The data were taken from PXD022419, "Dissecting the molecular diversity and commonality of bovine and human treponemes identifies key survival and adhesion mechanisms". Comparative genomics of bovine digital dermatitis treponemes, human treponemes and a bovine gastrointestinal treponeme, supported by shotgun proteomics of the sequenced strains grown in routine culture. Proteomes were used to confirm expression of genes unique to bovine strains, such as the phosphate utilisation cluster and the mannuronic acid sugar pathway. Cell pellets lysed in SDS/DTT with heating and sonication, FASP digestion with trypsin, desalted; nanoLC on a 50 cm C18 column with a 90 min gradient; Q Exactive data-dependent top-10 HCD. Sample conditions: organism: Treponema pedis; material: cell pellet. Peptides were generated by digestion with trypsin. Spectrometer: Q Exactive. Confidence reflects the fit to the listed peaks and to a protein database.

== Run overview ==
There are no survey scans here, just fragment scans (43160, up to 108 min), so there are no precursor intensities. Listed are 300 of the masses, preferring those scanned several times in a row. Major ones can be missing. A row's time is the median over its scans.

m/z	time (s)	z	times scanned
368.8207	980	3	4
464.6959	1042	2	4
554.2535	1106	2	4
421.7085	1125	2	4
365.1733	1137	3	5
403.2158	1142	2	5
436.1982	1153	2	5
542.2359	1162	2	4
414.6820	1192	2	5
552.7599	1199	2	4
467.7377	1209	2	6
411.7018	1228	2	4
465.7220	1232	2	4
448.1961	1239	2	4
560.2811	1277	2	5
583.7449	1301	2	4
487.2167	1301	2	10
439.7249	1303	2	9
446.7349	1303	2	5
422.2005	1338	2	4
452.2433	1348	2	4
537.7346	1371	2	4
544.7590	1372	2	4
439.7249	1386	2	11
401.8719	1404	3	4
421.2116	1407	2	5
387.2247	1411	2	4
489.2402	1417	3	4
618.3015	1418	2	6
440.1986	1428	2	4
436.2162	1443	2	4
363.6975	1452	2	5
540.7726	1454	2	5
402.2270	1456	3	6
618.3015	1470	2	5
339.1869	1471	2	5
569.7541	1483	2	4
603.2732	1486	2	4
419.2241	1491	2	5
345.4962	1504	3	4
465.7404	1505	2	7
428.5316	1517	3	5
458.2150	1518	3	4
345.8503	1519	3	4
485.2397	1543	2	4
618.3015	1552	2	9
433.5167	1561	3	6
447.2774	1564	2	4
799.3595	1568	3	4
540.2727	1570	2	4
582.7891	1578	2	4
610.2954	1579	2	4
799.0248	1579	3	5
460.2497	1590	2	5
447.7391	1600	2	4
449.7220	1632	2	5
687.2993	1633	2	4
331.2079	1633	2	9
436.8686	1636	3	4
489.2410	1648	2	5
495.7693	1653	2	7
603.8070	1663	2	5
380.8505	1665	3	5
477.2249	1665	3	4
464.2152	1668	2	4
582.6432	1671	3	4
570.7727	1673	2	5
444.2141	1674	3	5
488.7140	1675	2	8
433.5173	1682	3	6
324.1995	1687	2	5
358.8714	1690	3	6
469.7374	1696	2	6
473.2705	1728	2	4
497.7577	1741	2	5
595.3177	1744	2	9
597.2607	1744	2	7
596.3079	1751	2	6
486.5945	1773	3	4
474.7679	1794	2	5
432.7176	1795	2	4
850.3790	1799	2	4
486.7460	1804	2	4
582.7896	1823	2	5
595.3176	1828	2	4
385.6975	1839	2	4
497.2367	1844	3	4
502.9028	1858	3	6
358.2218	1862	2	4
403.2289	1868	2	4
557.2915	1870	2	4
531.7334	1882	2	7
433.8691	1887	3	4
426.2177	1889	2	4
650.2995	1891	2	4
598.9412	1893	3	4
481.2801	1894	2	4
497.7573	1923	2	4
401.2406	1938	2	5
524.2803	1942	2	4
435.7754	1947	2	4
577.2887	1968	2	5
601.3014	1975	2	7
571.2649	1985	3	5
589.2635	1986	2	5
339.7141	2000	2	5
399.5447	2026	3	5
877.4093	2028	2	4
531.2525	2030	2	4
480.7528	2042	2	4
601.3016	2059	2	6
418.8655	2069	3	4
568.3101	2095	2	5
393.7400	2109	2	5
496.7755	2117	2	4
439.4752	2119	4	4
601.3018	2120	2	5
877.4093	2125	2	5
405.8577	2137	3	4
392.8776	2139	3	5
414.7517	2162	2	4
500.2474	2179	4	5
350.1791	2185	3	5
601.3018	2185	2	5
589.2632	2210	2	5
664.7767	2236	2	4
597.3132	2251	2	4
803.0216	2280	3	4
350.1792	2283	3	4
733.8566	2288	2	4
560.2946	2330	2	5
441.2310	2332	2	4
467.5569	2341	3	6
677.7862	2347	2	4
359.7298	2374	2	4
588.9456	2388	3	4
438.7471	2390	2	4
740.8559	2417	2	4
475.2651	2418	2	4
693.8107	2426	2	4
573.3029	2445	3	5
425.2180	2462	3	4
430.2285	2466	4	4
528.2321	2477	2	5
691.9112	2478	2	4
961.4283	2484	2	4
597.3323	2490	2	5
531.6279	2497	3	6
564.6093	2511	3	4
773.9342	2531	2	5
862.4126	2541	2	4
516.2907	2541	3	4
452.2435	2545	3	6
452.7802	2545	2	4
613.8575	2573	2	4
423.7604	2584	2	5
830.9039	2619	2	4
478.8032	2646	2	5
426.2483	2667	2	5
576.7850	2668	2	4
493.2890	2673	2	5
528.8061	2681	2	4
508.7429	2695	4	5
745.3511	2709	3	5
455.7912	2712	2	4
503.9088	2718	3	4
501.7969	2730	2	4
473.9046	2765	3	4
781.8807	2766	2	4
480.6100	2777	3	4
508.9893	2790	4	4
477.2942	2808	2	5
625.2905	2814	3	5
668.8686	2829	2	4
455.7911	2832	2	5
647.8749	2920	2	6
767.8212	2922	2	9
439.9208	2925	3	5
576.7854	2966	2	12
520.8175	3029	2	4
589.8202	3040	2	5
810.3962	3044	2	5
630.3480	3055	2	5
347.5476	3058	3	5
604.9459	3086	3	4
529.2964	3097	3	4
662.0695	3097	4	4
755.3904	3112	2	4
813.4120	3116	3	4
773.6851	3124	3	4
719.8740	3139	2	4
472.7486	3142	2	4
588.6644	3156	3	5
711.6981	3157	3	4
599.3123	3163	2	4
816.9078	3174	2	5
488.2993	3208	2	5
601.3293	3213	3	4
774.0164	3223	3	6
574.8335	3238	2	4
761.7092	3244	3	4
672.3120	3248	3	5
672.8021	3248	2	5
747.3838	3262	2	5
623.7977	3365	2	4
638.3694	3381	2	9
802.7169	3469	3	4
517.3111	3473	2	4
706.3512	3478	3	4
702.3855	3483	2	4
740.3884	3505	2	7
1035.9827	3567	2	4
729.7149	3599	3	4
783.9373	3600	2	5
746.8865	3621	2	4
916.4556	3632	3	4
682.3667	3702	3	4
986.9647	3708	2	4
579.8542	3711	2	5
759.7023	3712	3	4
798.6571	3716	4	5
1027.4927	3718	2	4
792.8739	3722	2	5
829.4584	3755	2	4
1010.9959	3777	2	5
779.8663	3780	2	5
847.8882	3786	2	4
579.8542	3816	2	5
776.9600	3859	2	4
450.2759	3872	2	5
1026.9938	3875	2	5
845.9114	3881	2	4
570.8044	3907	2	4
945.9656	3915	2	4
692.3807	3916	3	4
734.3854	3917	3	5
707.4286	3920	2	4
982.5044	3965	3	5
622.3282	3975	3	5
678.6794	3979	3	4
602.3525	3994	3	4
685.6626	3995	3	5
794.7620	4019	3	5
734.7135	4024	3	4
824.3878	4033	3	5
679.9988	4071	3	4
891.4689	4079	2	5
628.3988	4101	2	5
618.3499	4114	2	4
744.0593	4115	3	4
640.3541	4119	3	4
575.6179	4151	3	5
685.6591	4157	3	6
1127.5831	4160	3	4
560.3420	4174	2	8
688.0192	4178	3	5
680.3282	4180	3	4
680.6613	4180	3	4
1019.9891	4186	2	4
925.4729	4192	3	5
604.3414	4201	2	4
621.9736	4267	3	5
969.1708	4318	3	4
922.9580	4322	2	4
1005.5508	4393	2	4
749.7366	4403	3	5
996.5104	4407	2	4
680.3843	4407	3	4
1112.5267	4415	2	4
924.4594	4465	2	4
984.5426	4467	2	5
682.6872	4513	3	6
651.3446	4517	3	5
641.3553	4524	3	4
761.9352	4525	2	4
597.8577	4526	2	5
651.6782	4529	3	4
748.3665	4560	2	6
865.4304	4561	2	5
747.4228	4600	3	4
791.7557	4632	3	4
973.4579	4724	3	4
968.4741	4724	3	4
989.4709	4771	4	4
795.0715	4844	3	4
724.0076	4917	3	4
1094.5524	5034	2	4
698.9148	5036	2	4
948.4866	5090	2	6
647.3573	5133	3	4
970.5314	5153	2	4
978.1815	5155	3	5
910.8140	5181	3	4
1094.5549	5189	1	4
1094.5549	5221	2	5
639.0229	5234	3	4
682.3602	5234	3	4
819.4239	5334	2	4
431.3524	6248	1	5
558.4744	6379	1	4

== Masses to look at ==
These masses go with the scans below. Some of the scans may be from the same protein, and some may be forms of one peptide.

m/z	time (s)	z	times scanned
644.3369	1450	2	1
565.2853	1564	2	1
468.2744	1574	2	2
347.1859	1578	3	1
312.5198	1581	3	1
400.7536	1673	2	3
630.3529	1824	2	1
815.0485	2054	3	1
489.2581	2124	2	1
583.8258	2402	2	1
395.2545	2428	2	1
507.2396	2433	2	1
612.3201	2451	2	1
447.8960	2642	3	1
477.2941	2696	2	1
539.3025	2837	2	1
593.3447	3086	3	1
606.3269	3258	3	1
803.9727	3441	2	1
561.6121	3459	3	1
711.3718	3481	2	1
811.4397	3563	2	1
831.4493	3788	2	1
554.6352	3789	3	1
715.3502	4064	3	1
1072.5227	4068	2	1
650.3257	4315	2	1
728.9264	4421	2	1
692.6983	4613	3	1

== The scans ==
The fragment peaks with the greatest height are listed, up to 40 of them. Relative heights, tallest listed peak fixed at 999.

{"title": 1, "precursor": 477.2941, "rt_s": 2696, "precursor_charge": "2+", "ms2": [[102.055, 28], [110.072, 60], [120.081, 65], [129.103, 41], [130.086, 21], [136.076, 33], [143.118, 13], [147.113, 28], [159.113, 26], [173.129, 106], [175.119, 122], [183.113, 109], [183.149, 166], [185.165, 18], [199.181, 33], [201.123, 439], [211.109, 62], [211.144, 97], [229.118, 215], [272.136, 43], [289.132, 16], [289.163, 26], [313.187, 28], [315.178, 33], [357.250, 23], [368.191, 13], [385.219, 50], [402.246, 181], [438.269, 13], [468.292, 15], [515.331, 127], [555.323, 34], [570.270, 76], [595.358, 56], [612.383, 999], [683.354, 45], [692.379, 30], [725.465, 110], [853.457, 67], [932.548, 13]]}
Fragment ions: {"175.119": "y1 +R", "289.163": "y2 +N", "402.246": "y3 +L", "515.331": "y4 +I", "612.383": "y5 +P", "725.465": "y6 +I", "229.118": "b2 +EV", "272.136": "y2-NH3", "385.219": "y3-NH3", "595.358": "y5-NH3", "211.109": "b2-H2O", "102.055": "a1", "201.123": "a2", "468.292": "parent-H2O²⁺", "183.149": "int(IP-CO)", "211.144": "int(IP)", "438.269": "int(PILN)"}
Proposed peptide: EVIPILNR - 99%
From: Adenylate/guanylate cyclase catalytic (TPE_0561, S5ZKH3, Treponema pedis)

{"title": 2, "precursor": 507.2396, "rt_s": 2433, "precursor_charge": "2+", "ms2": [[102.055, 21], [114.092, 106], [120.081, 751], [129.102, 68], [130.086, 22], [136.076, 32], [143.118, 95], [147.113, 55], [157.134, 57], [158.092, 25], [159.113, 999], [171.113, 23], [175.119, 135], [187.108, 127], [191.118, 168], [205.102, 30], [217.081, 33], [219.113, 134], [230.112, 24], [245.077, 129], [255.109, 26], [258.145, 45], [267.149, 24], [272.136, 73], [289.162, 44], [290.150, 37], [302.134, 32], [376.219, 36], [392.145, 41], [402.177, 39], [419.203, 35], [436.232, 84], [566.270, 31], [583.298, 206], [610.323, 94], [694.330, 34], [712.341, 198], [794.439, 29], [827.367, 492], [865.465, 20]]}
Fragment ions: {"175.119": "y1 +R", "289.162": "y2 +N", "436.232": "y3 +F", "583.298": "y4 +F", "712.341": "y5 +E", "827.367": "y6 +D", "187.108": "b2 +SV", "302.134": "b3 +D", "158.092": "y1-NH3", "272.136": "y2-NH3", "419.203": "y3-NH3", "566.270": "y4-NH3", "694.330": "y5-H2O", "159.113": "a2", "217.081": "int(DE-CO)", "245.077": "int(DE)", "392.145": "int(DEF)", "102.055": "imm. E", "120.081": "imm. F"}
Proposed peptide: SVDEFFNR - 99%
From: TVP38/TMEM64 family membrane protein (TPE_1760, S6A8Q4, Treponema pedis)
Apparently also in the isolation window: FAAISFTQK, charge 2, m/z 506.78; its peaks: y1 147.113, b2 219.113, b3 290.150, y3 376.219, y5 610.323, y7 794.439

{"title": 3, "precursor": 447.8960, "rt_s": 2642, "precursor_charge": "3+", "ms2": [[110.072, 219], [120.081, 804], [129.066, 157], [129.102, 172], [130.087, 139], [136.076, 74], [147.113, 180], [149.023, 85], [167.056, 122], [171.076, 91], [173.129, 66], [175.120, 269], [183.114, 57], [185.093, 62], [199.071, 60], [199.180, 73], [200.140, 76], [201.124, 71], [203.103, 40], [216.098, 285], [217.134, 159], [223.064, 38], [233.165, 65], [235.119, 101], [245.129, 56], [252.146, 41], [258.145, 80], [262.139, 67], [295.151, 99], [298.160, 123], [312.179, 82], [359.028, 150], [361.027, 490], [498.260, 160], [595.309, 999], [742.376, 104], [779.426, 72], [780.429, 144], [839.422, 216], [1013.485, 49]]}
Fragment ions: {"175.120": "y1 +R", "312.179": "y2 +H", "498.260": "y3 +W", "595.309": "y4 +P", "298.160": "y4²⁺", "742.376": "y5 +F", "839.422": "y6 +P", "1013.485": "y8 +SS", "216.098": "b2 +TN", "295.151": "y2-NH3", "199.071": "b2-NH3", "173.129": "int(LS-CO)", "183.114": "int(LS-H2O)", "185.093": "int(SP)", "201.124": "int(LS)", "217.134": "int(PF-CO)", "245.129": "int(PF)", "110.072": "imm. H", "120.081": "imm. F"}
Proposed peptide: TNLSSPFPWHR - 99%
From: Adenylate/guanylate cyclase catalytic (TPE_0561, S5ZKH3, Treponema pedis)

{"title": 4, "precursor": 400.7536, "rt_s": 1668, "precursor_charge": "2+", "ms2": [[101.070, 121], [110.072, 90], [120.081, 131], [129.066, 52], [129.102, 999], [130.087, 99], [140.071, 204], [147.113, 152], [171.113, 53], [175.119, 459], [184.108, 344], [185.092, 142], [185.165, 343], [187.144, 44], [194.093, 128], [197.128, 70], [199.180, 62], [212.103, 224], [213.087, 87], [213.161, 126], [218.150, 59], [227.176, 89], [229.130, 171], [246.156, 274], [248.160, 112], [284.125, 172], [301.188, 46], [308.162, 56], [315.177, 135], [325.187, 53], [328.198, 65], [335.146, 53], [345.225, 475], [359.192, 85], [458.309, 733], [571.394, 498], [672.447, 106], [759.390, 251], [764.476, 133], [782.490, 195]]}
Fragment ions: {"175.119": "y1 +R", "246.156": "y2 +A", "345.225": "y3 +V", "458.309": "y4 +L", "571.394": "y5 +I", "672.447": "y6 +T", "229.130": "y2-NH3", "328.198": "y3-NH3", "212.103": "b2-H2O", "213.087": "b2-NH3", "325.187": "b3-H2O", "101.070": "a1", "171.113": "int(VA)", "185.165": "int(LV-CO)", "199.180": "int(IL-CO)", "213.161": "int(LV)", "227.176": "int(IL)"}
Proposed peptide: QTILVAR - 99%
From: TVP38/TMEM64 family membrane protein (TPE_1760, S6A8Q4, Treponema pedis)

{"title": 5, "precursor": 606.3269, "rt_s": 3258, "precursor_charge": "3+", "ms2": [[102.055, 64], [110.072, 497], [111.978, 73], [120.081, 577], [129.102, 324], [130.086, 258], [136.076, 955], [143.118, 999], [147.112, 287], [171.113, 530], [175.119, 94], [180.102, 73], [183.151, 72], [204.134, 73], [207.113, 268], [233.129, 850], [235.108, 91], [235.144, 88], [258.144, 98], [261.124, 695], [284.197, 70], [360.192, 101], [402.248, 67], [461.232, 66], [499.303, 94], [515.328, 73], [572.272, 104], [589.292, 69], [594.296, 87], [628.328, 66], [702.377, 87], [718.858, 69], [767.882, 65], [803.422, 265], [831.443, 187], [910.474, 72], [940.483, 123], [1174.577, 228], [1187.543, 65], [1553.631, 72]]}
Fragment ions: {"147.112": "y1 +K", "461.232": "y4 +NAE", "589.292": "y5 +Q", "702.377": "y6 +L", "803.422": "y7 +T", "940.483": "y8 +H", "1174.577": "y10 +SF", "718.858": "y12²⁺ +YV", "171.113": "b2 +GI", "284.197": "b3 +L", "129.102": "y1-H2O", "130.086": "y1-NH3", "258.144": "y2-H2O", "572.272": "y5-NH3", "628.328": "y11-H2O²⁺", "143.118": "a2", "207.113": "int(SF-CO)", "233.129": "int(PY-CO)", "235.108": "int(SF)", "261.124": "int(PY)", "360.192": "int(PYV)", "102.055": "imm. E", "110.072": "imm. H", "120.081": "imm. F", "136.076": "imm. Y"}
Proposed peptide: GILPYVSFHTLQNAEK - 99%
From: Adenylate/guanylate cyclase catalytic (TPE_0561, S5ZKH3, Treponema pedis)

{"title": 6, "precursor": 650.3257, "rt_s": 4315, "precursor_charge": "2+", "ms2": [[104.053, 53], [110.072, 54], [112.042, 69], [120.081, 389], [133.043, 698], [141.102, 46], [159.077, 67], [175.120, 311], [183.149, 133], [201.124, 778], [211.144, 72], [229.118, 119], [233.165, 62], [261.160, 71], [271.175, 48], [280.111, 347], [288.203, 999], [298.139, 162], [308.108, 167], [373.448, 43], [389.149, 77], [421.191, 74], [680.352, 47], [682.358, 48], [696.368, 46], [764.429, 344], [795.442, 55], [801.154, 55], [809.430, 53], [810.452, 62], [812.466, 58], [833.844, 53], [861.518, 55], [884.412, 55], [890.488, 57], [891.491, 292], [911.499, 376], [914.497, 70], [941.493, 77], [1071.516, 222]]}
Fragment ions: {"175.120": "y1 +R", "288.203": "y2 +I", "764.429": "y6", "911.499": "y7 +F", "229.118": "b2 +DL", "389.149": "b3 +C[+57.0215]", "271.175": "y2-NH3", "201.124": "a2", "233.165": "int(FL-CO)", "261.160": "int(FL)", "280.111": "int(C[+57.0215]F-CO)", "308.108": "int(C[+57.0215]F)", "421.191": "int(LC[+57.0215]F)", "120.081": "imm. F", "133.043": "imm. C(cam)"}
Proposed peptide: DLC[+57.0215]FLFTDIR - 99%
From: Adenylate/guanylate cyclase catalytic (TPE_0561, S5ZKH3, Treponema pedis)

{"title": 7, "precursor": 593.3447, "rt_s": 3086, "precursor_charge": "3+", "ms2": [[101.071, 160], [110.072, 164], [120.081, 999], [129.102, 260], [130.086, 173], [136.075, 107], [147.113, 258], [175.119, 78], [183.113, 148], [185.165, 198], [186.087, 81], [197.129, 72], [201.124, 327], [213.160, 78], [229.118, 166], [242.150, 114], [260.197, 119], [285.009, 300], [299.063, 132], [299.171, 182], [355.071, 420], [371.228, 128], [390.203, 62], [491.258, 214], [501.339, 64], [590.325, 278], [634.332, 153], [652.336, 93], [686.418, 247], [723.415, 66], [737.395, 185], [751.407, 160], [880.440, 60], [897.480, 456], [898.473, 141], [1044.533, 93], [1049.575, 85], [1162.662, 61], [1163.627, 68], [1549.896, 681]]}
Fragment ions: {"147.113": "y1 +K", "260.197": "y2 +I", "501.339": "y4 +IQ", "686.418": "y6 +GQ", "1549.896": "y14", "229.118": "b2 +ID", "129.102": "y1-H2O", "130.086": "y1-NH3", "371.228": "y3-NH3", "751.407": "b14-NH3²⁺", "201.124": "a2", "299.171": "int(LGQ)", "652.336": "int(PDRPVS)", "101.071": "imm. Q"}
Proposed peptide: IDPDRPVSVLGQIQIK - 90%
From: Uncharacterized protein (TPE_1129, S5ZTZ7, Treponema pedis)

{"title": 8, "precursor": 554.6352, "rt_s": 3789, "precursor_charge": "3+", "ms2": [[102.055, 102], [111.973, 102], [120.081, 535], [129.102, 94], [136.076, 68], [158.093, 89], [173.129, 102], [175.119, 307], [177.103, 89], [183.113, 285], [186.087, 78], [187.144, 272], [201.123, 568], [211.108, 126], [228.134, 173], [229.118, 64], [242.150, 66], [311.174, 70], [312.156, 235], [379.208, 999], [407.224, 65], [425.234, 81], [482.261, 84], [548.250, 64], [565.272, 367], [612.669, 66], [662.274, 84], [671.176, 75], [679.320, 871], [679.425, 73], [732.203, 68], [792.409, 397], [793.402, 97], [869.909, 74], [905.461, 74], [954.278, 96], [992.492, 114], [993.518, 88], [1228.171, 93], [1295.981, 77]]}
Fragment ions: {"175.119": "y1 +R", "379.208": "y3 +GF", "565.272": "y5 +AD", "679.320": "y6 +N", "792.409": "y7 +L", "229.118": "b2 +EV", "158.093": "y1-NH3", "548.250": "y5-NH3", "211.108": "b2-H2O", "312.156": "b3-H2O", "482.261": "b5-H2O", "102.055": "a1", "201.123": "a2", "186.087": "int(NA)", "228.134": "int(LN)", "242.150": "int(IGA)", "120.081": "imm. F"}
Proposed peptide: EVTIGAVSLLNADGFR - 90%
From: Efflux pump component MtrF (mtrF, S5ZWF5, Treponema pedis)

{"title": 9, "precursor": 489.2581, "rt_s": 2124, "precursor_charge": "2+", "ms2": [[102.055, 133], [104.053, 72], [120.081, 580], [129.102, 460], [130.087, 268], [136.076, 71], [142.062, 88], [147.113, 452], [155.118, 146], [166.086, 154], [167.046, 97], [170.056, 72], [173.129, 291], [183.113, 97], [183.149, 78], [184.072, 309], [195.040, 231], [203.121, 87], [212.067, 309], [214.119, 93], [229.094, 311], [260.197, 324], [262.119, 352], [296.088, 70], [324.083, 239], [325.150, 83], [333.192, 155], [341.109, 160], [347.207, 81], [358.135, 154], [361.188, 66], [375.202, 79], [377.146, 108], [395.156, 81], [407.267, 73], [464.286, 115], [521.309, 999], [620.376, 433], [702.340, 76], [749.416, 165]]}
Fragment ions: {"147.113": "y1 +K", "260.197": "y2 +L", "407.267": "y3 +F", "464.286": "y4 +G", "521.309": "y5 +G", "620.376": "y6 +V", "749.416": "y7 +E", "229.094": "b2 +NN", "358.135": "b3 +E", "129.102": "y1-H2O", "130.087": "y1-NH3", "212.067": "b2-NH3", "341.109": "b3-NH3", "214.119": "int(VGG)", "262.119": "int(GGF)", "361.188": "int(VGGF)", "375.202": "int(GGFL)", "102.055": "imm. E", "120.081": "imm. F"}
Proposed peptide: NNEVGGFLK - 99%
From: Efflux pump component MtrF (mtrF, S5ZWF5, Treponema pedis)

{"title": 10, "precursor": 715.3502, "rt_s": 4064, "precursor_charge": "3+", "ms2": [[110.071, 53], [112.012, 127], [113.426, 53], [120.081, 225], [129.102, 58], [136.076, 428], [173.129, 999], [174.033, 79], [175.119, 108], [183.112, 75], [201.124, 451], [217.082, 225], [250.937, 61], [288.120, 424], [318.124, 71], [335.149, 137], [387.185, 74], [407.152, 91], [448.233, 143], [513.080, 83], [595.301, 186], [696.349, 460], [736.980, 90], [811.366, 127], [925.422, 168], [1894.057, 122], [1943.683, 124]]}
Fragment ions: {"175.119": "y1 +R", "335.149": "y2 +C[+57.0215]", "448.233": "y3 +I", "595.301": "y4 +F", "696.349": "y5 +T", "811.366": "y6 +D", "925.422": "y7 +N", "201.124": "b2 +SI", "318.124": "y2-NH3", "183.112": "b2-H2O", "173.129": "a2", "217.082": "int(SE)", "288.120": "int(SEA)", "387.185": "int(SEAV)", "120.081": "imm. F", "136.076": "imm. Y"}
Proposed peptide: SIISEAVYENLNDTFIC[+57.0215]R - 90%
From: Adenylate/guanylate cyclase catalytic (TPE_0561, S5ZKH3, Treponema pedis)

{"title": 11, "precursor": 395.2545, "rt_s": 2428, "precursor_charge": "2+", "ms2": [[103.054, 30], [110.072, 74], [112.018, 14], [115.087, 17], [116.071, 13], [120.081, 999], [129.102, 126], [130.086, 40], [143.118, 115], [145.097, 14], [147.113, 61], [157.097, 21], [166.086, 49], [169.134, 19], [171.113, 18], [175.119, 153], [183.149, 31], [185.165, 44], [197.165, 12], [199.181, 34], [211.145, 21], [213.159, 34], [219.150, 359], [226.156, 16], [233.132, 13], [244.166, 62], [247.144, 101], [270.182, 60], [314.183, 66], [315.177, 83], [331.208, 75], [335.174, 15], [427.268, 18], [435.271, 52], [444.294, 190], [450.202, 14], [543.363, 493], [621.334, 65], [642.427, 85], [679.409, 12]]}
Fragment ions: {"175.119": "y1 +R", "331.208": "y3 +GV", "444.294": "y4 +I", "543.363": "y5 +V", "642.427": "y6 +V", "247.144": "b2 +FV", "314.183": "y3-NH3", "427.268": "y4-NH3", "219.150": "a2", "129.102": "int(GV-CO)", "143.118": "int(IG-CO)", "157.097": "int(GV)", "171.113": "int(IG)", "185.165": "int(VI-CO)", "213.159": "int(VI)", "270.182": "int(VIG)", "120.081": "imm. F"}
Proposed peptide: FVVIGVR - 99%
From: FlgD/Vpr Ig-like domain-containing protein (TPE_2534, S6A516, Treponema pedis)

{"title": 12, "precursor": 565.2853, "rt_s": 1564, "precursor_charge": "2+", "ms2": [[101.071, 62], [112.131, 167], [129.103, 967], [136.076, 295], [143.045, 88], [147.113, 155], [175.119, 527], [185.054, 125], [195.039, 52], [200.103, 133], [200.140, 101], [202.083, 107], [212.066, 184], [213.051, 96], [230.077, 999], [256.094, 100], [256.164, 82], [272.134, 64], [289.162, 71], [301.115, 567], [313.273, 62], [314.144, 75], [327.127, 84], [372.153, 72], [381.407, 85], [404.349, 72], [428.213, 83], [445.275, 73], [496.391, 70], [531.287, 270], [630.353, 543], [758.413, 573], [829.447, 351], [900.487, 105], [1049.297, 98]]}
Fragment ions: {"175.119": "y1 +R", "289.162": "y2 +N", "531.287": "y4 +EI", "630.353": "y5 +V", "758.413": "y6 +Q", "829.447": "y7 +A", "900.487": "y8 +A", "230.077": "b2 +DN", "301.115": "b3 +A", "372.153": "b4 +A", "272.134": "y2-NH3", "212.066": "b2-H2O", "213.051": "b2-NH3", "202.083": "a2", "200.103": "int(AQ)", "428.213": "int(AQVE)", "101.071": "imm. Q"}
Proposed peptide: DNAAQVEINR - 99%
From: Uncharacterized protein (TPE_1129, S5ZTZ7, Treponema pedis)

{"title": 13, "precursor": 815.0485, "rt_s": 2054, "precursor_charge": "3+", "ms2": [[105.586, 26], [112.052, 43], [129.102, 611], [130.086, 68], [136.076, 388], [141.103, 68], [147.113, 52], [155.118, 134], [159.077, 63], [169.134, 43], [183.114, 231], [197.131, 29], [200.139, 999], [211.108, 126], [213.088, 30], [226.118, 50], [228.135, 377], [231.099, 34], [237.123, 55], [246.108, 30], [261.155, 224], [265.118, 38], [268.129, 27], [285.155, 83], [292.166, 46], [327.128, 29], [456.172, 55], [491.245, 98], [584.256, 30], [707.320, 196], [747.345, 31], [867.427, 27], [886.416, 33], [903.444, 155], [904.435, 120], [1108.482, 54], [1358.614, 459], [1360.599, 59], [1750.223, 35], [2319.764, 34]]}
Fragment ions: {"147.113": "y1 +K", "261.155": "y2 +N", "491.245": "y4 +TE", "707.320": "y6 +SE", "903.444": "y8 +PV", "1358.614": "y12", "228.135": "b2 +NL", "285.155": "b3 +G", "129.102": "y1-H2O", "130.086": "y1-NH3", "237.123": "y4-H2O²⁺", "886.416": "y8-NH3", "211.108": "b2-NH3", "268.129": "b3-NH3", "200.139": "a2", "159.077": "int(GT)", "213.088": "int(PD)", "231.099": "int(ET)", "246.108": "int(TGS)", "265.118": "int(TY)", "292.166": "int(YK)", "327.128": "int(PDN)", "456.172": "int(PDNE)", "136.076": "imm. Y"}
Proposed peptide: NLGTYTGSYKPDNEPVSETENK - 90%
From: Efflux pump component MtrF (mtrF, S5ZWF5, Treponema pedis)

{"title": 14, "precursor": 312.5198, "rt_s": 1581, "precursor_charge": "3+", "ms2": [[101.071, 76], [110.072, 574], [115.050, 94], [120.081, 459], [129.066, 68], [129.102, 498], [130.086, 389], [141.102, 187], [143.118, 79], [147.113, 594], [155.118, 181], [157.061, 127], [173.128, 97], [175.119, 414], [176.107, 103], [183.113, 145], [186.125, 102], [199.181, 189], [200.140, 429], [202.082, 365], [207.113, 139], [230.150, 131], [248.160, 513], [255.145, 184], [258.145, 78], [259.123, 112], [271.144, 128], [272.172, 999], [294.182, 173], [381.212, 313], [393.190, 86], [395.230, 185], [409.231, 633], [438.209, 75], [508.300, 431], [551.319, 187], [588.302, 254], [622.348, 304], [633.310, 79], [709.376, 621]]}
Fragment ions: {"175.119": "y1 +R", "272.172": "y2 +P", "409.231": "y3 +H", "508.300": "y4 +V", "622.348": "y5 +N", "709.376": "y6 +S", "255.145": "y2-NH3", "199.181": "a2", "202.082": "int(SN)", "438.209": "int(SNVH)", "110.072": "imm. H"}
Proposed peptide: LLSNVHPR - 99%
From: Efflux pump component MtrF (mtrF, S5ZWF5, Treponema pedis)

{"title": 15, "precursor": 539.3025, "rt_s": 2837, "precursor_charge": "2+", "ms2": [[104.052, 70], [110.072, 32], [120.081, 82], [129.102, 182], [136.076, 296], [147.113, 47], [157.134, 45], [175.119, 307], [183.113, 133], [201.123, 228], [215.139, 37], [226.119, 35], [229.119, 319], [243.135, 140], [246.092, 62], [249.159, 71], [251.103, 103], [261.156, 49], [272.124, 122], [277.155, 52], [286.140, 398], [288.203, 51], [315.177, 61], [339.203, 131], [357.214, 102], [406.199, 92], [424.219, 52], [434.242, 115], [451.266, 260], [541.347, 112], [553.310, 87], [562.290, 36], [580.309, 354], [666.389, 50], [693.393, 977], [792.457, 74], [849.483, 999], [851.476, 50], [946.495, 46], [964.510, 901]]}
Fragment ions: {"175.119": "y1 +R", "288.203": "y2 +I", "451.266": "y3 +Y", "580.309": "y4 +E", "693.393": "y5 +I", "792.457": "y6 +V", "849.483": "y7 +G", "964.510": "y8 +D", "229.119": "b2 +ID", "286.140": "b3 +G", "434.242": "y3-NH3", "946.495": "y8-H2O", "201.123": "a2", "215.139": "int(IE-CO)", "243.135": "int(IE)", "249.159": "int(YI-CO)", "272.124": "int(DGV)", "277.155": "int(YI)", "406.199": "int(IEY)", "136.076": "imm. Y"}
Proposed peptide: IDGVIEYIR - 99%
From: TVP38/TMEM64 family membrane protein (TPE_1760, S6A8Q4, Treponema pedis)

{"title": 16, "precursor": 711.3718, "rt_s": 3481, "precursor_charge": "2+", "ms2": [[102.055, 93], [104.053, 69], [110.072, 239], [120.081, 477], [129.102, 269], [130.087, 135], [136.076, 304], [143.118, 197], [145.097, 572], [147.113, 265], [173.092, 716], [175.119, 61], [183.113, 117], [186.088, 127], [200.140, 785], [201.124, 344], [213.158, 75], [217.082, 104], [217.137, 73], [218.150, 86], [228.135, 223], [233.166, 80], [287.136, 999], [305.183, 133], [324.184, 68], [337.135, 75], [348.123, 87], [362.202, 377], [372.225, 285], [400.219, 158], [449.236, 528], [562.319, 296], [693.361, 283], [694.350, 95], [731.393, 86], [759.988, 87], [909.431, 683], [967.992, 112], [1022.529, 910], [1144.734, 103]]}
Fragment ions: {"147.113": "y1 +K", "218.150": "y2 +A", "305.183": "y3 +S", "362.202": "y4 +G", "449.236": "y5 +S", "562.319": "y6 +L", "693.361": "y7 +M", "909.431": "y9 +SE", "1022.529": "y10 +L", "173.092": "b2 +TA", "287.136": "b3 +N", "400.219": "b4 +I", "129.102": "y1-H2O", "130.087": "y1-NH3", "200.140": "y2-H2O", "201.124": "y2-NH3", "145.097": "a2", "372.225": "a4", "186.088": "int(AN)", "217.082": "int(SE)", "228.135": "int(NI)", "348.123": "int(SEM)", "102.055": "imm. E", "104.053": "imm. M"}
Proposed peptide: TANILSEMLSGSAK - 99%
From: Adenylate/guanylate cyclase catalytic (TPE_0561, S5ZKH3, Treponema pedis)

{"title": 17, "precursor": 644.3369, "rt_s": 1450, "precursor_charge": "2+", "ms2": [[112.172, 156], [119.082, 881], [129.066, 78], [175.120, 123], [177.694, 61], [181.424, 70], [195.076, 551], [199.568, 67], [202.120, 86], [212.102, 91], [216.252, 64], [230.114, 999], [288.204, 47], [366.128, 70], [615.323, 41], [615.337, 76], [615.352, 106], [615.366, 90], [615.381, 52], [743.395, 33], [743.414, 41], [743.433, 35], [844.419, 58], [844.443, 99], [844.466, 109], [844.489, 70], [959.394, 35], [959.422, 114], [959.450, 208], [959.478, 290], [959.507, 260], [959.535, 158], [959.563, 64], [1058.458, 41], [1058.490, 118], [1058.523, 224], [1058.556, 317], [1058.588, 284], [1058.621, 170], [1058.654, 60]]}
Fragment ions: {"175.120": "y1 +R", "743.395": "y5", "844.443": "y6 +T", "1058.556": "y8 +LT", "230.114": "b2 +QT", "212.102": "b2-H2O", "202.120": "a2"}
Proposed peptide: QTLTTKYYNR - 40%; alternatively something unlisted - 60%
From: Adenylate cyclase, class 3 (SAMN04487775_106124, A0A1I3L916, Treponema bryantii), if the peptide is right

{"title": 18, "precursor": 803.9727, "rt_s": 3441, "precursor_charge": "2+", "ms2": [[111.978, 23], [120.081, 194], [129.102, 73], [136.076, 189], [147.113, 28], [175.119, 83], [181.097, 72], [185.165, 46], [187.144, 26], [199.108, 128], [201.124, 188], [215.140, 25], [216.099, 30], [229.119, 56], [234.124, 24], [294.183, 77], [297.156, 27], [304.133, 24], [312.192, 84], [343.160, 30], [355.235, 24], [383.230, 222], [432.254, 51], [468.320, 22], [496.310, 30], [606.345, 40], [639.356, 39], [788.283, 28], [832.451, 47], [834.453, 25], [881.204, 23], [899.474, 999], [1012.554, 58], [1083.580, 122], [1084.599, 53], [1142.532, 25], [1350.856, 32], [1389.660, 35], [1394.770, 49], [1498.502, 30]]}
Fragment ions: {"175.119": "y1 +R", "639.356": "y6", "899.474": "y8 +PY", "1012.554": "y9 +I", "1083.580": "y10 +A", "1394.770": "y13 +PTI", "185.165": "a2", "181.097": "int(PT-H2O)", "187.144": "int(TI-CO)", "199.108": "int(PT)", "215.140": "int(TI)", "294.183": "int(PTI-H2O)", "312.192": "int(PTI)", "383.230": "int(PTIA)", "496.310": "int(PTIAI)", "136.076": "imm. Y"}
Proposed peptide: IVPTIAIPYPVGNPR - 90%
From: Glycine/betaine/sarcosine/D-proline reductase family selenoprotein B (HMPREF9195_01331, A0AA87NLU4, Treponema medium)

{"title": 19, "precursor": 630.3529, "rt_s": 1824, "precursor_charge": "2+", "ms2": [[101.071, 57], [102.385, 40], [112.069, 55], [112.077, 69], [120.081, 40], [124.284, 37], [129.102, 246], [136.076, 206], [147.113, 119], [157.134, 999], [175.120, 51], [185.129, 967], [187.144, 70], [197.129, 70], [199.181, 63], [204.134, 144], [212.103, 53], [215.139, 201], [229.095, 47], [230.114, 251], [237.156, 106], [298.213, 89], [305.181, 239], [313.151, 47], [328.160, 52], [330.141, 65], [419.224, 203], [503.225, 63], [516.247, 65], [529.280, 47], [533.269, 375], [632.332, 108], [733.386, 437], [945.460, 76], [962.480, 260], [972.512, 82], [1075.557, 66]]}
Fragment ions: {"147.113": "y1 +K", "204.134": "y2 +G", "305.181": "y3 +T", "419.224": "y4 +N", "533.269": "y5 +N", "632.332": "y6 +V", "733.386": "y7 +T", "962.480": "y9 +TQ", "1075.557": "y10 +L", "185.129": "b2 +AL", "298.213": "b3 +L", "129.102": "y1-H2O", "516.247": "y5-NH3", "945.460": "y9-NH3", "529.280": "y10-H2O²⁺", "157.134": "a2", "187.144": "int(LT-CO)", "197.129": "int(LT-H2O)", "212.103": "int(TQ-H2O)", "215.139": "int(LT)", "230.114": "int(TQ)", "328.160": "int(VNN)", "330.141": "int(NNT)", "101.071": "imm. Q"}
Proposed peptide: ALLTQTVNNTGK - 99%
From: Adenylate/guanylate cyclase catalytic (TPE_0561, S5ZKH3, Treponema pedis)

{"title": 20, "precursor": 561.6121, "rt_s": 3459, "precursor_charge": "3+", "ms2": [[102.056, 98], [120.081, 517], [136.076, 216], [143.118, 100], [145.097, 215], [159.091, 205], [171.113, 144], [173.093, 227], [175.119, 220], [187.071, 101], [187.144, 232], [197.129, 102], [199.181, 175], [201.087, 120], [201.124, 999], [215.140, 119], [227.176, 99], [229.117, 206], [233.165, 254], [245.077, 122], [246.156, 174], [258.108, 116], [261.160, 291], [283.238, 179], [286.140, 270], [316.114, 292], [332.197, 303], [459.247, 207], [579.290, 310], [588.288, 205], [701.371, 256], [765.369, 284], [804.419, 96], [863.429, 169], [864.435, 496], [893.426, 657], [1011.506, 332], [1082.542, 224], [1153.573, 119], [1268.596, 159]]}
Fragment ions: {"175.119": "y1 +R", "459.247": "y3 +HF", "588.288": "y4 +E", "701.371": "y5 +I", "864.435": "y6 +Y", "1011.506": "y7 +F", "1082.542": "y8 +A", "1153.573": "y9 +A", "1268.596": "y10 +D", "215.140": "b2 +IT", "197.129": "b2-H2O", "187.144": "a2", "258.108": "int(DAA)", "316.114": "int(AED)", "102.056": "imm. E", "120.081": "imm. F", "136.076": "imm. Y"}
Proposed peptide: ITAEDAAFYIEHFR - 99%
From: Adenylate/guanylate cyclase catalytic (TPE_0561, S5ZKH3, Treponema pedis)

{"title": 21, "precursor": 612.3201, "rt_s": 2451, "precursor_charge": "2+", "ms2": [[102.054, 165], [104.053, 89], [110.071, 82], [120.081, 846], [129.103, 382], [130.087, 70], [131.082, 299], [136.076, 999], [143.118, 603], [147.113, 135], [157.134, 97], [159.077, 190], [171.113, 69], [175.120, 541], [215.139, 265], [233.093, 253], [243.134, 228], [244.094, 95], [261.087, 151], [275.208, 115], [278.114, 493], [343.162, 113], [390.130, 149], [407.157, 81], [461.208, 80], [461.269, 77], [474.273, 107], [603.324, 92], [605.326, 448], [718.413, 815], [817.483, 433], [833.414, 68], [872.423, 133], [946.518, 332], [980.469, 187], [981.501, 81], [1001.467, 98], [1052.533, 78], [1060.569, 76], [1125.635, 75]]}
Fragment ions: {"175.120": "y1 +R", "605.326": "y5", "718.413": "y6 +I", "817.483": "y7 +V", "946.518": "y8 +E", "1060.569": "y9 +N", "278.114": "b2 +YN", "407.157": "b3 +E", "261.087": "b2-NH3", "390.130": "b3-NH3", "215.139": "int(TL)", "243.134": "int(LE)", "244.094": "int(NE)", "343.162": "int(NEV)", "102.054": "imm. E", "136.076": "imm. Y"}
Proposed peptide: YNEVISTLER - 99%
From: Uncharacterized protein (TPE_1129, S5ZTZ7, Treponema pedis)

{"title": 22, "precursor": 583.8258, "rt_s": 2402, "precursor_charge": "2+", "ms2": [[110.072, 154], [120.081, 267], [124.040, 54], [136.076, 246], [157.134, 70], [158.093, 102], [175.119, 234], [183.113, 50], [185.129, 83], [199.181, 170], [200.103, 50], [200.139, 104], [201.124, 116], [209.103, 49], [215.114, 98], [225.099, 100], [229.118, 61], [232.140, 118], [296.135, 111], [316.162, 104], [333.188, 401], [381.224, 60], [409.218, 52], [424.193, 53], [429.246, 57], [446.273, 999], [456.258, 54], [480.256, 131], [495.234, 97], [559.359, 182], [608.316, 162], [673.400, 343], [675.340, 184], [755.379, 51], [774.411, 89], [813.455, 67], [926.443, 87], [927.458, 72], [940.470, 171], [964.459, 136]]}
Fragment ions: {"940.470": "y9", "199.181": "a2", "120.081": "imm. F"}
Proposed peptide: LLSSNASFSIK - 60%; alternatively LIMGIPFYGR - 15%; alternatively something unlisted - 25%
From: Uncharacterized protein (TPE_1129, S5ZTZ7, Treponema pedis), if the peptide is right
Apparently also in the isolation window: IASHAQFNGM[+15.9949]NLLTGR, charge 3, m/z 582.63; its peaks: y1 175.119, b2 185.129, y2 232.140, y3 333.188, b4 409.218, y4 446.273, b5 480.256, y5 559.359, b6 608.316, y6 673.400, b7 755.379, b9 926.443

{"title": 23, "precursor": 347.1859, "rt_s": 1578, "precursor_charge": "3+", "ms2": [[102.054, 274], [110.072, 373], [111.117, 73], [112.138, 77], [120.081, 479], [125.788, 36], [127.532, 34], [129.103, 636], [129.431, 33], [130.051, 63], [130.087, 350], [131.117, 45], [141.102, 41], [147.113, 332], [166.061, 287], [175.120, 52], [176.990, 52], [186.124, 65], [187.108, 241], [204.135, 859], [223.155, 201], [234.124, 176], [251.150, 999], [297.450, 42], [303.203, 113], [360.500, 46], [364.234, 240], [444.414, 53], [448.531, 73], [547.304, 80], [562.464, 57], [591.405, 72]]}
Fragment ions: {"147.113": "y1 +K", "204.135": "y2 +G", "303.203": "y3 +V", "251.150": "b2 +IH", "364.234": "b3 +L", "129.103": "y1-H2O", "130.087": "y1-NH3", "186.124": "y2-H2O", "187.108": "y2-NH3", "223.155": "a2", "102.054": "imm. E", "110.072": "imm. H"}
Proposed peptide: IHLEEDVGK - 99%
From: Aspartyl/glutamyl-tRNA(Asn/Gln) amidotransferase subunit B (gatB, A0A0B7GYJ2, Treponema phagedenis)

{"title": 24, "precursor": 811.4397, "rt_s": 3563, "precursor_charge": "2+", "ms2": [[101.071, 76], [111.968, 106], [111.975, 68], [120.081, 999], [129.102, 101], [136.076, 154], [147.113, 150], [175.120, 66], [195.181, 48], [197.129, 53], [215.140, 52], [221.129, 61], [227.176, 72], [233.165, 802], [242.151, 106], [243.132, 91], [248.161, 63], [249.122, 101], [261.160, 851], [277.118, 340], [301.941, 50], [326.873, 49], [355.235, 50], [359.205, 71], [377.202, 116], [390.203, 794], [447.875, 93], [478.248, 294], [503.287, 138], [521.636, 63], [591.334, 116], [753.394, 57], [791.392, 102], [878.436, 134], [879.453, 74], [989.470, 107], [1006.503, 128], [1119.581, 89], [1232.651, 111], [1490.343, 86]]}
Fragment ions: {"147.113": "y1 +K", "377.202": "y3 +TE", "478.248": "y4 +T", "591.334": "y5 +L", "878.436": "y8 +SAE", "1006.503": "y9 +Q", "1119.581": "y10 +L", "1232.651": "y11 +I", "261.160": "b2 +IF", "390.203": "b3 +E", "503.287": "b4 +I", "129.102": "y1-H2O", "989.470": "y9-NH3", "233.165": "a2", "197.129": "int(LT-H2O)", "215.140": "int(LT)", "227.176": "int(IL)", "242.151": "int(LQ)", "243.132": "int(EI)", "249.122": "int(FE-CO)", "277.118": "int(FE)", "355.235": "int(ILQ)", "101.071": "imm. Q", "120.081": "imm. F"}
Proposed peptide: IFEILQSAELTTEK - 99%
From: Adenylate/guanylate cyclase catalytic (TPE_0561, S5ZKH3, Treponema pedis)

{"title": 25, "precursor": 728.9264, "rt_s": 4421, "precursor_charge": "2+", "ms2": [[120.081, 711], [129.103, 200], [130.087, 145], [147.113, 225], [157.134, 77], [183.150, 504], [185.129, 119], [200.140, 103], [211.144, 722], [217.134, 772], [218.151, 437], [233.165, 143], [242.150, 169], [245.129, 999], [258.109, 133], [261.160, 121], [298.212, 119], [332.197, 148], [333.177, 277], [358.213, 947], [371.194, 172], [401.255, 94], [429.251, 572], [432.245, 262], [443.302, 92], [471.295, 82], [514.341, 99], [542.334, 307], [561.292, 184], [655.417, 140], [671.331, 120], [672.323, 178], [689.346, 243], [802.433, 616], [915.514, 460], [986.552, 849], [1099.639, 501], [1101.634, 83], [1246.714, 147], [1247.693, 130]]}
Fragment ions: {"147.113": "y1 +K", "218.151": "y2 +A", "333.177": "y3 +D", "432.245": "y4 +V", "561.292": "y5 +E", "689.346": "y6 +Q", "802.433": "y7 +L", "915.514": "y8 +I", "986.552": "y9 +A", "1099.639": "y10 +L", "1246.714": "y11 +F", "211.144": "b2 +LP", "358.213": "b3 +F", "471.295": "b4 +L", "542.334": "b5 +A", "655.417": "b6 +I", "129.103": "y1-H2O", "130.087": "y1-NH3", "200.140": "y2-H2O", "671.331": "y6-H2O", "672.323": "y6-NH3", "183.150": "a2", "443.302": "a4", "514.341": "a5", "157.134": "int(LA-CO)", "185.129": "int(LA)", "217.134": "int(PF-CO)", "233.165": "int(FL-CO)", "242.150": "int(LQ)", "245.129": "int(PF)", "258.109": "int(QE)", "261.160": "int(FL)", "298.212": "int(LAI)", "332.197": "int(FLA)", "371.194": "int(LQE)", "429.251": "int(PFLA)", "120.081": "imm. F"}
Proposed peptide: LPFLAILQEVDAK - 99%
From: Efflux pump component MtrF (mtrF, S5ZWF5, Treponema pedis)

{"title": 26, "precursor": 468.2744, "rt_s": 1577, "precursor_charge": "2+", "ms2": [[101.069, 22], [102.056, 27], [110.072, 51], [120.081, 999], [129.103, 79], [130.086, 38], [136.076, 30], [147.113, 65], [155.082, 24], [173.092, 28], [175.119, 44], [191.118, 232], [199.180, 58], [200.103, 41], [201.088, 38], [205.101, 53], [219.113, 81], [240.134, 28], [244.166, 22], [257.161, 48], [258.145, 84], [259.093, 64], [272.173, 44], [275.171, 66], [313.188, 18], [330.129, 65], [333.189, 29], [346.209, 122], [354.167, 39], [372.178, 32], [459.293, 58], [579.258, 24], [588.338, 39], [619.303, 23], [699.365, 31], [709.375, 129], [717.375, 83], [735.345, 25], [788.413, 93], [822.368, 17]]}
The same neutral mass as scan 14, at another charge and at about the same time. Recurring here: that scan's y1, y2 and y6.
Fragment ions: {"175.119": "y1 +R", "272.173": "y2 +P", "709.375": "y6", "199.180": "a2", "110.072": "imm. H"}
Proposed peptide: LLSNVHPR - 70%; alternatively something unlisted - 30%
From: Efflux pump component MtrF (mtrF, S5ZWF5, Treponema pedis), if the peptide is right
Apparently also in the isolation window: FAEEIAQK, charge 2, m/z 468.25; its peaks: y1 147.113, b2 219.113, y2 275.171, y3 346.209, y4 459.293, y5 588.338, y6 717.375, y7 788.413

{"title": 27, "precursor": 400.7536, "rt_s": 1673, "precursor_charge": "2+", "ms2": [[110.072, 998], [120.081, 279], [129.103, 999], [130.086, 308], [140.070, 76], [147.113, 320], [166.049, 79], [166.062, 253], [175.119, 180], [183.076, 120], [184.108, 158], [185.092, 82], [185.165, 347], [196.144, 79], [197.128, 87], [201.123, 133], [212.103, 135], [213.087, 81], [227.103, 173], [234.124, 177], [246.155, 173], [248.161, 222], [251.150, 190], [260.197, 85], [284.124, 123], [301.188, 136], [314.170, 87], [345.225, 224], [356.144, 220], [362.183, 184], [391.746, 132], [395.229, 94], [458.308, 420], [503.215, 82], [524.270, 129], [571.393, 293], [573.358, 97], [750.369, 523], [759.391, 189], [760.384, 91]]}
The same precursor as scan 4 and at about the same time. The peaks in common include that scan's y1, y2, y3, y4 and y5.
Fragment ions: {"175.119": "y1 +R", "246.155": "y2 +A", "345.225": "y3 +V", "458.308": "y4 +L", "571.393": "y5 +I", "212.103": "b2-H2O", "213.087": "b2-NH3", "391.746": "parent-H2O²⁺"}
Proposed peptide: QTILVAR - 99%
From: TVP38/TMEM64 family membrane protein (TPE_1760, S6A8Q4, Treponema pedis)

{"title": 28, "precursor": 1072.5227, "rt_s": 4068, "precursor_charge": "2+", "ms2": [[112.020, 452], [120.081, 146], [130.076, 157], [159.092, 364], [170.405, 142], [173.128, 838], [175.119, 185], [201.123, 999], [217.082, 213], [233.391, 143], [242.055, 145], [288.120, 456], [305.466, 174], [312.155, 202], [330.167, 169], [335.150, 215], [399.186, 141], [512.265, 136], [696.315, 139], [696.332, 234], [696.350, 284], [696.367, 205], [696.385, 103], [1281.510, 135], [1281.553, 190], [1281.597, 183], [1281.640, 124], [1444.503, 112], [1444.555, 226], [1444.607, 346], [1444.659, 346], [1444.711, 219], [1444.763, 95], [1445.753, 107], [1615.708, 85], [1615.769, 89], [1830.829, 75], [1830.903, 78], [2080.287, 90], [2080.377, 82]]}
The same neutral mass as scan 10, in a different charge state and at about the same time. Shared peaks include that scan's b2, y1, y2 and y5.
Fragment ions: {"175.119": "y1 +R", "335.150": "y2 +C[+57.0215]", "696.350": "y5 +TFI", "1281.597": "y10", "1444.659": "y11 +Y", "1830.829": "y15", "201.123": "b2 +SI", "512.265": "b5-H2O", "173.128": "a2", "288.120": "int(SEA)", "312.155": "int(ISE-H2O)", "330.167": "int(ISE)", "120.081": "imm. F"}
Proposed peptide: SIISEAVYENLNDTFIC[+57.0215]R - 90%
From: Adenylate/guanylate cyclase catalytic (TPE_0561, S5ZKH3, Treponema pedis)

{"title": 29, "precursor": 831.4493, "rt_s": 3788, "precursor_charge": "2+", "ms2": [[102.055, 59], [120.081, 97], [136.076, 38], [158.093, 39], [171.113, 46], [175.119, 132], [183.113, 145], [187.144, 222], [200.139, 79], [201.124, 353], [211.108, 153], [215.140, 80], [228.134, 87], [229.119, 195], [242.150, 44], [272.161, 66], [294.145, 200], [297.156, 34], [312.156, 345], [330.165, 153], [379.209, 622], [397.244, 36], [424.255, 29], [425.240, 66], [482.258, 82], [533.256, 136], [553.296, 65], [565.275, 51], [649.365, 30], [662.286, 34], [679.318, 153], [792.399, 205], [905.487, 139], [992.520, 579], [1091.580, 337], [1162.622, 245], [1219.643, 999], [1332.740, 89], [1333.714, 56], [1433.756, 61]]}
The same neutral mass as scan 8, in a different charge state and at about the same time. Recurring here: scan 8's b2, y1, y3, y5, y6 and y7.
Fragment ions: {"175.119": "y1 +R", "379.209": "y3 +GF", "565.275": "y5 +AD", "679.318": "y6 +N", "792.399": "y7 +L", "905.487": "y8 +L", "992.520": "y9 +S", "1091.580": "y10 +V", "1162.622": "y11 +A", "1219.643": "y12 +G", "1332.740": "y13 +I", "1433.756": "y14 +T", "229.119": "b2 +EV", "330.165": "b3 +T", "158.093": "y1-NH3", "662.286": "y6-NH3", "211.108": "b2-H2O", "312.156": "b3-H2O", "425.240": "b4-H2O", "482.258": "b5-H2O", "553.296": "b6-H2O", "102.055": "a1", "201.124": "a2", "171.113": "int(IG)", "187.144": "int(TI-CO)", "200.139": "int(LN-CO)", "215.140": "int(TI)", "228.134": "int(LN)", "242.150": "int(IGA)", "272.161": "int(TIG)", "120.081": "imm. F"}
Proposed peptide: EVTIGAVSLLNADGFR - 99%
From: Efflux pump component MtrF (mtrF, S5ZWF5, Treponema pedis)

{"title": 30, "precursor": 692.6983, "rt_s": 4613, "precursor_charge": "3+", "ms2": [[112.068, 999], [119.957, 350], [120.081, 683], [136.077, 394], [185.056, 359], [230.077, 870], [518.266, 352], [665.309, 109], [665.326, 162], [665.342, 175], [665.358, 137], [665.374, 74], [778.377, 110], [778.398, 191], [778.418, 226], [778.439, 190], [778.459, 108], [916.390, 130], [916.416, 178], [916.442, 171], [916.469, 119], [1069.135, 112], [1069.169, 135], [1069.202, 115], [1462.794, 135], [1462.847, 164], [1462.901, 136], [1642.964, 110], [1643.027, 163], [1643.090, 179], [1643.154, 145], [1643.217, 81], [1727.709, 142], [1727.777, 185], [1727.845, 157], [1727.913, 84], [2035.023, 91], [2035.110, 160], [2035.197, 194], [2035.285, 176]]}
Fragment ions: {"518.266": "y5", "665.342": "y6 +F", "778.418": "y7 +L", "230.077": "b2 +DN", "120.081": "imm. F"}
Proposed peptide: DNISDVGIGLTNVLFAANSR - 60%; alternatively something unlisted - 40%
From: FlgD/Vpr Ig-like domain-containing protein (TPE_2534, S6A516, Treponema pedis), if the peptide is right

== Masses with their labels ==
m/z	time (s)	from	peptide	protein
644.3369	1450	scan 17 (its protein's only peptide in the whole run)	QTLTTKYYNR (only a guess)	Adenylate cyclase, class 3 (A0A1I3L916), if the peptide is right (rests on one peptide)
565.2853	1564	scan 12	DNAAQVEINR	Uncharacterized protein (S5ZTZ7)
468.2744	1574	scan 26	LLSNVHPR (uncertain)	mtrF, if the peptide is right
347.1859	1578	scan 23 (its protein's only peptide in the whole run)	IHLEEDVGK	gatB (rests on one peptide)
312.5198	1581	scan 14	LLSNVHPR	mtrF
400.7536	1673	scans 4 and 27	QTILVAR	TVP38/TMEM64 family membrane protein (S6A8Q4)
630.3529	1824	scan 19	ALLTQTVNNTGK	Adenylate/guanylate cyclase catalytic (S5ZKH3)
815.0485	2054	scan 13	NLGTYTGSYKPDNEPVSETENK	mtrF
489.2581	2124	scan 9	NNEVGGFLK	mtrF
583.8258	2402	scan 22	LLSSNASFSIK (uncertain)	Uncharacterized protein (S5ZTZ7), if the peptide is right
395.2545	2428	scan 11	FVVIGVR	FlgD/Vpr Ig-like domain-containing protein (S6A516)
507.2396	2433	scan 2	SVDEFFNR	TVP38/TMEM64 family membrane protein (S6A8Q4)
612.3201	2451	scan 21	YNEVISTLER	Uncharacterized protein (S5ZTZ7)
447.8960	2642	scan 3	TNLSSPFPWHR	Adenylate/guanylate cyclase catalytic (S5ZKH3)
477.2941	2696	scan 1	EVIPILNR	Adenylate/guanylate cyclase catalytic (S5ZKH3)
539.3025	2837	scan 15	IDGVIEYIR	TVP38/TMEM64 family membrane protein (S6A8Q4)
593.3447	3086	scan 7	IDPDRPVSVLGQIQIK	Uncharacterized protein (S5ZTZ7)
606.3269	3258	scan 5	GILPYVSFHTLQNAEK	Adenylate/guanylate cyclase catalytic (S5ZKH3)
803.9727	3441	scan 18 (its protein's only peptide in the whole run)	IVPTIAIPYPVGNPR	Glycine/betaine/sarcosine/D-proline reductase family selenoprotein B (A0AA87NLU4) (rests on one peptide)
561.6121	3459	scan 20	ITAEDAAFYIEHFR	Adenylate/guanylate cyclase catalytic (S5ZKH3)
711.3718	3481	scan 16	TANILSEMLSGSAK	Adenylate/guanylate cyclase catalytic (S5ZKH3)
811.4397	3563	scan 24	IFEILQSAELTTEK	Adenylate/guanylate cyclase catalytic (S5ZKH3)
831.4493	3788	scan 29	EVTIGAVSLLNADGFR	mtrF
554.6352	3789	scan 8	EVTIGAVSLLNADGFR	mtrF
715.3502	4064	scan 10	SIISEAVYENLNDTFIC[+57.0215]R	Adenylate/guanylate cyclase catalytic (S5ZKH3)
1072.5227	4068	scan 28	SIISEAVYENLNDTFIC[+57.0215]R	Adenylate/guanylate cyclase catalytic (S5ZKH3)
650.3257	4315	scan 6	DLC[+57.0215]FLFTDIR	Adenylate/guanylate cyclase catalytic (S5ZKH3)
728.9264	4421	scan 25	LPFLAILQEVDAK	mtrF
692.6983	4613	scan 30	DNISDVGIGLTNVLFAANSR (uncertain)	FlgD/Vpr Ig-like domain-containing protein (S6A516), if the peptide is right

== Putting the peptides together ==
- Scans 1, 3, 5, 6, 10, 16, 19, 20, 24 and 28: 9 peptides of Adenylate/guanylate cyclase catalytic (TPE_0561, S5ZKH3, Treponema pedis). These scans cover residues 266-277, 307-317, 365-378, 471-484, 518-533, 543-552, 565-572, 683-700 and 716-729 of its 796 residues.
- Scans 2, 4, 15 and 27: 3 peptides of TVP38/TMEM64 family membrane protein (TPE_1760, S6A8Q4, Treponema pedis). These scans cover residues 46-54, 133-140 and 144-150 of its 234 residues.
- Scans 7, 12 and 21: 3 peptides of Uncharacterized protein (TPE_1129, S5ZTZ7, Treponema pedis). These scans cover residues 18-27, 227-236 and 330-345 of its 366 residues. Scan 22 may belong here too.
- Scans 8, 9, 13, 14, 25 and 29: 5 peptides of Efflux pump component MtrF (mtrF, S5ZWF5, Treponema pedis). These scans cover residues 6-14, 61-76, 118-125, 240-261 and 287-299 of its 516 residues. Scan 26 may belong here too.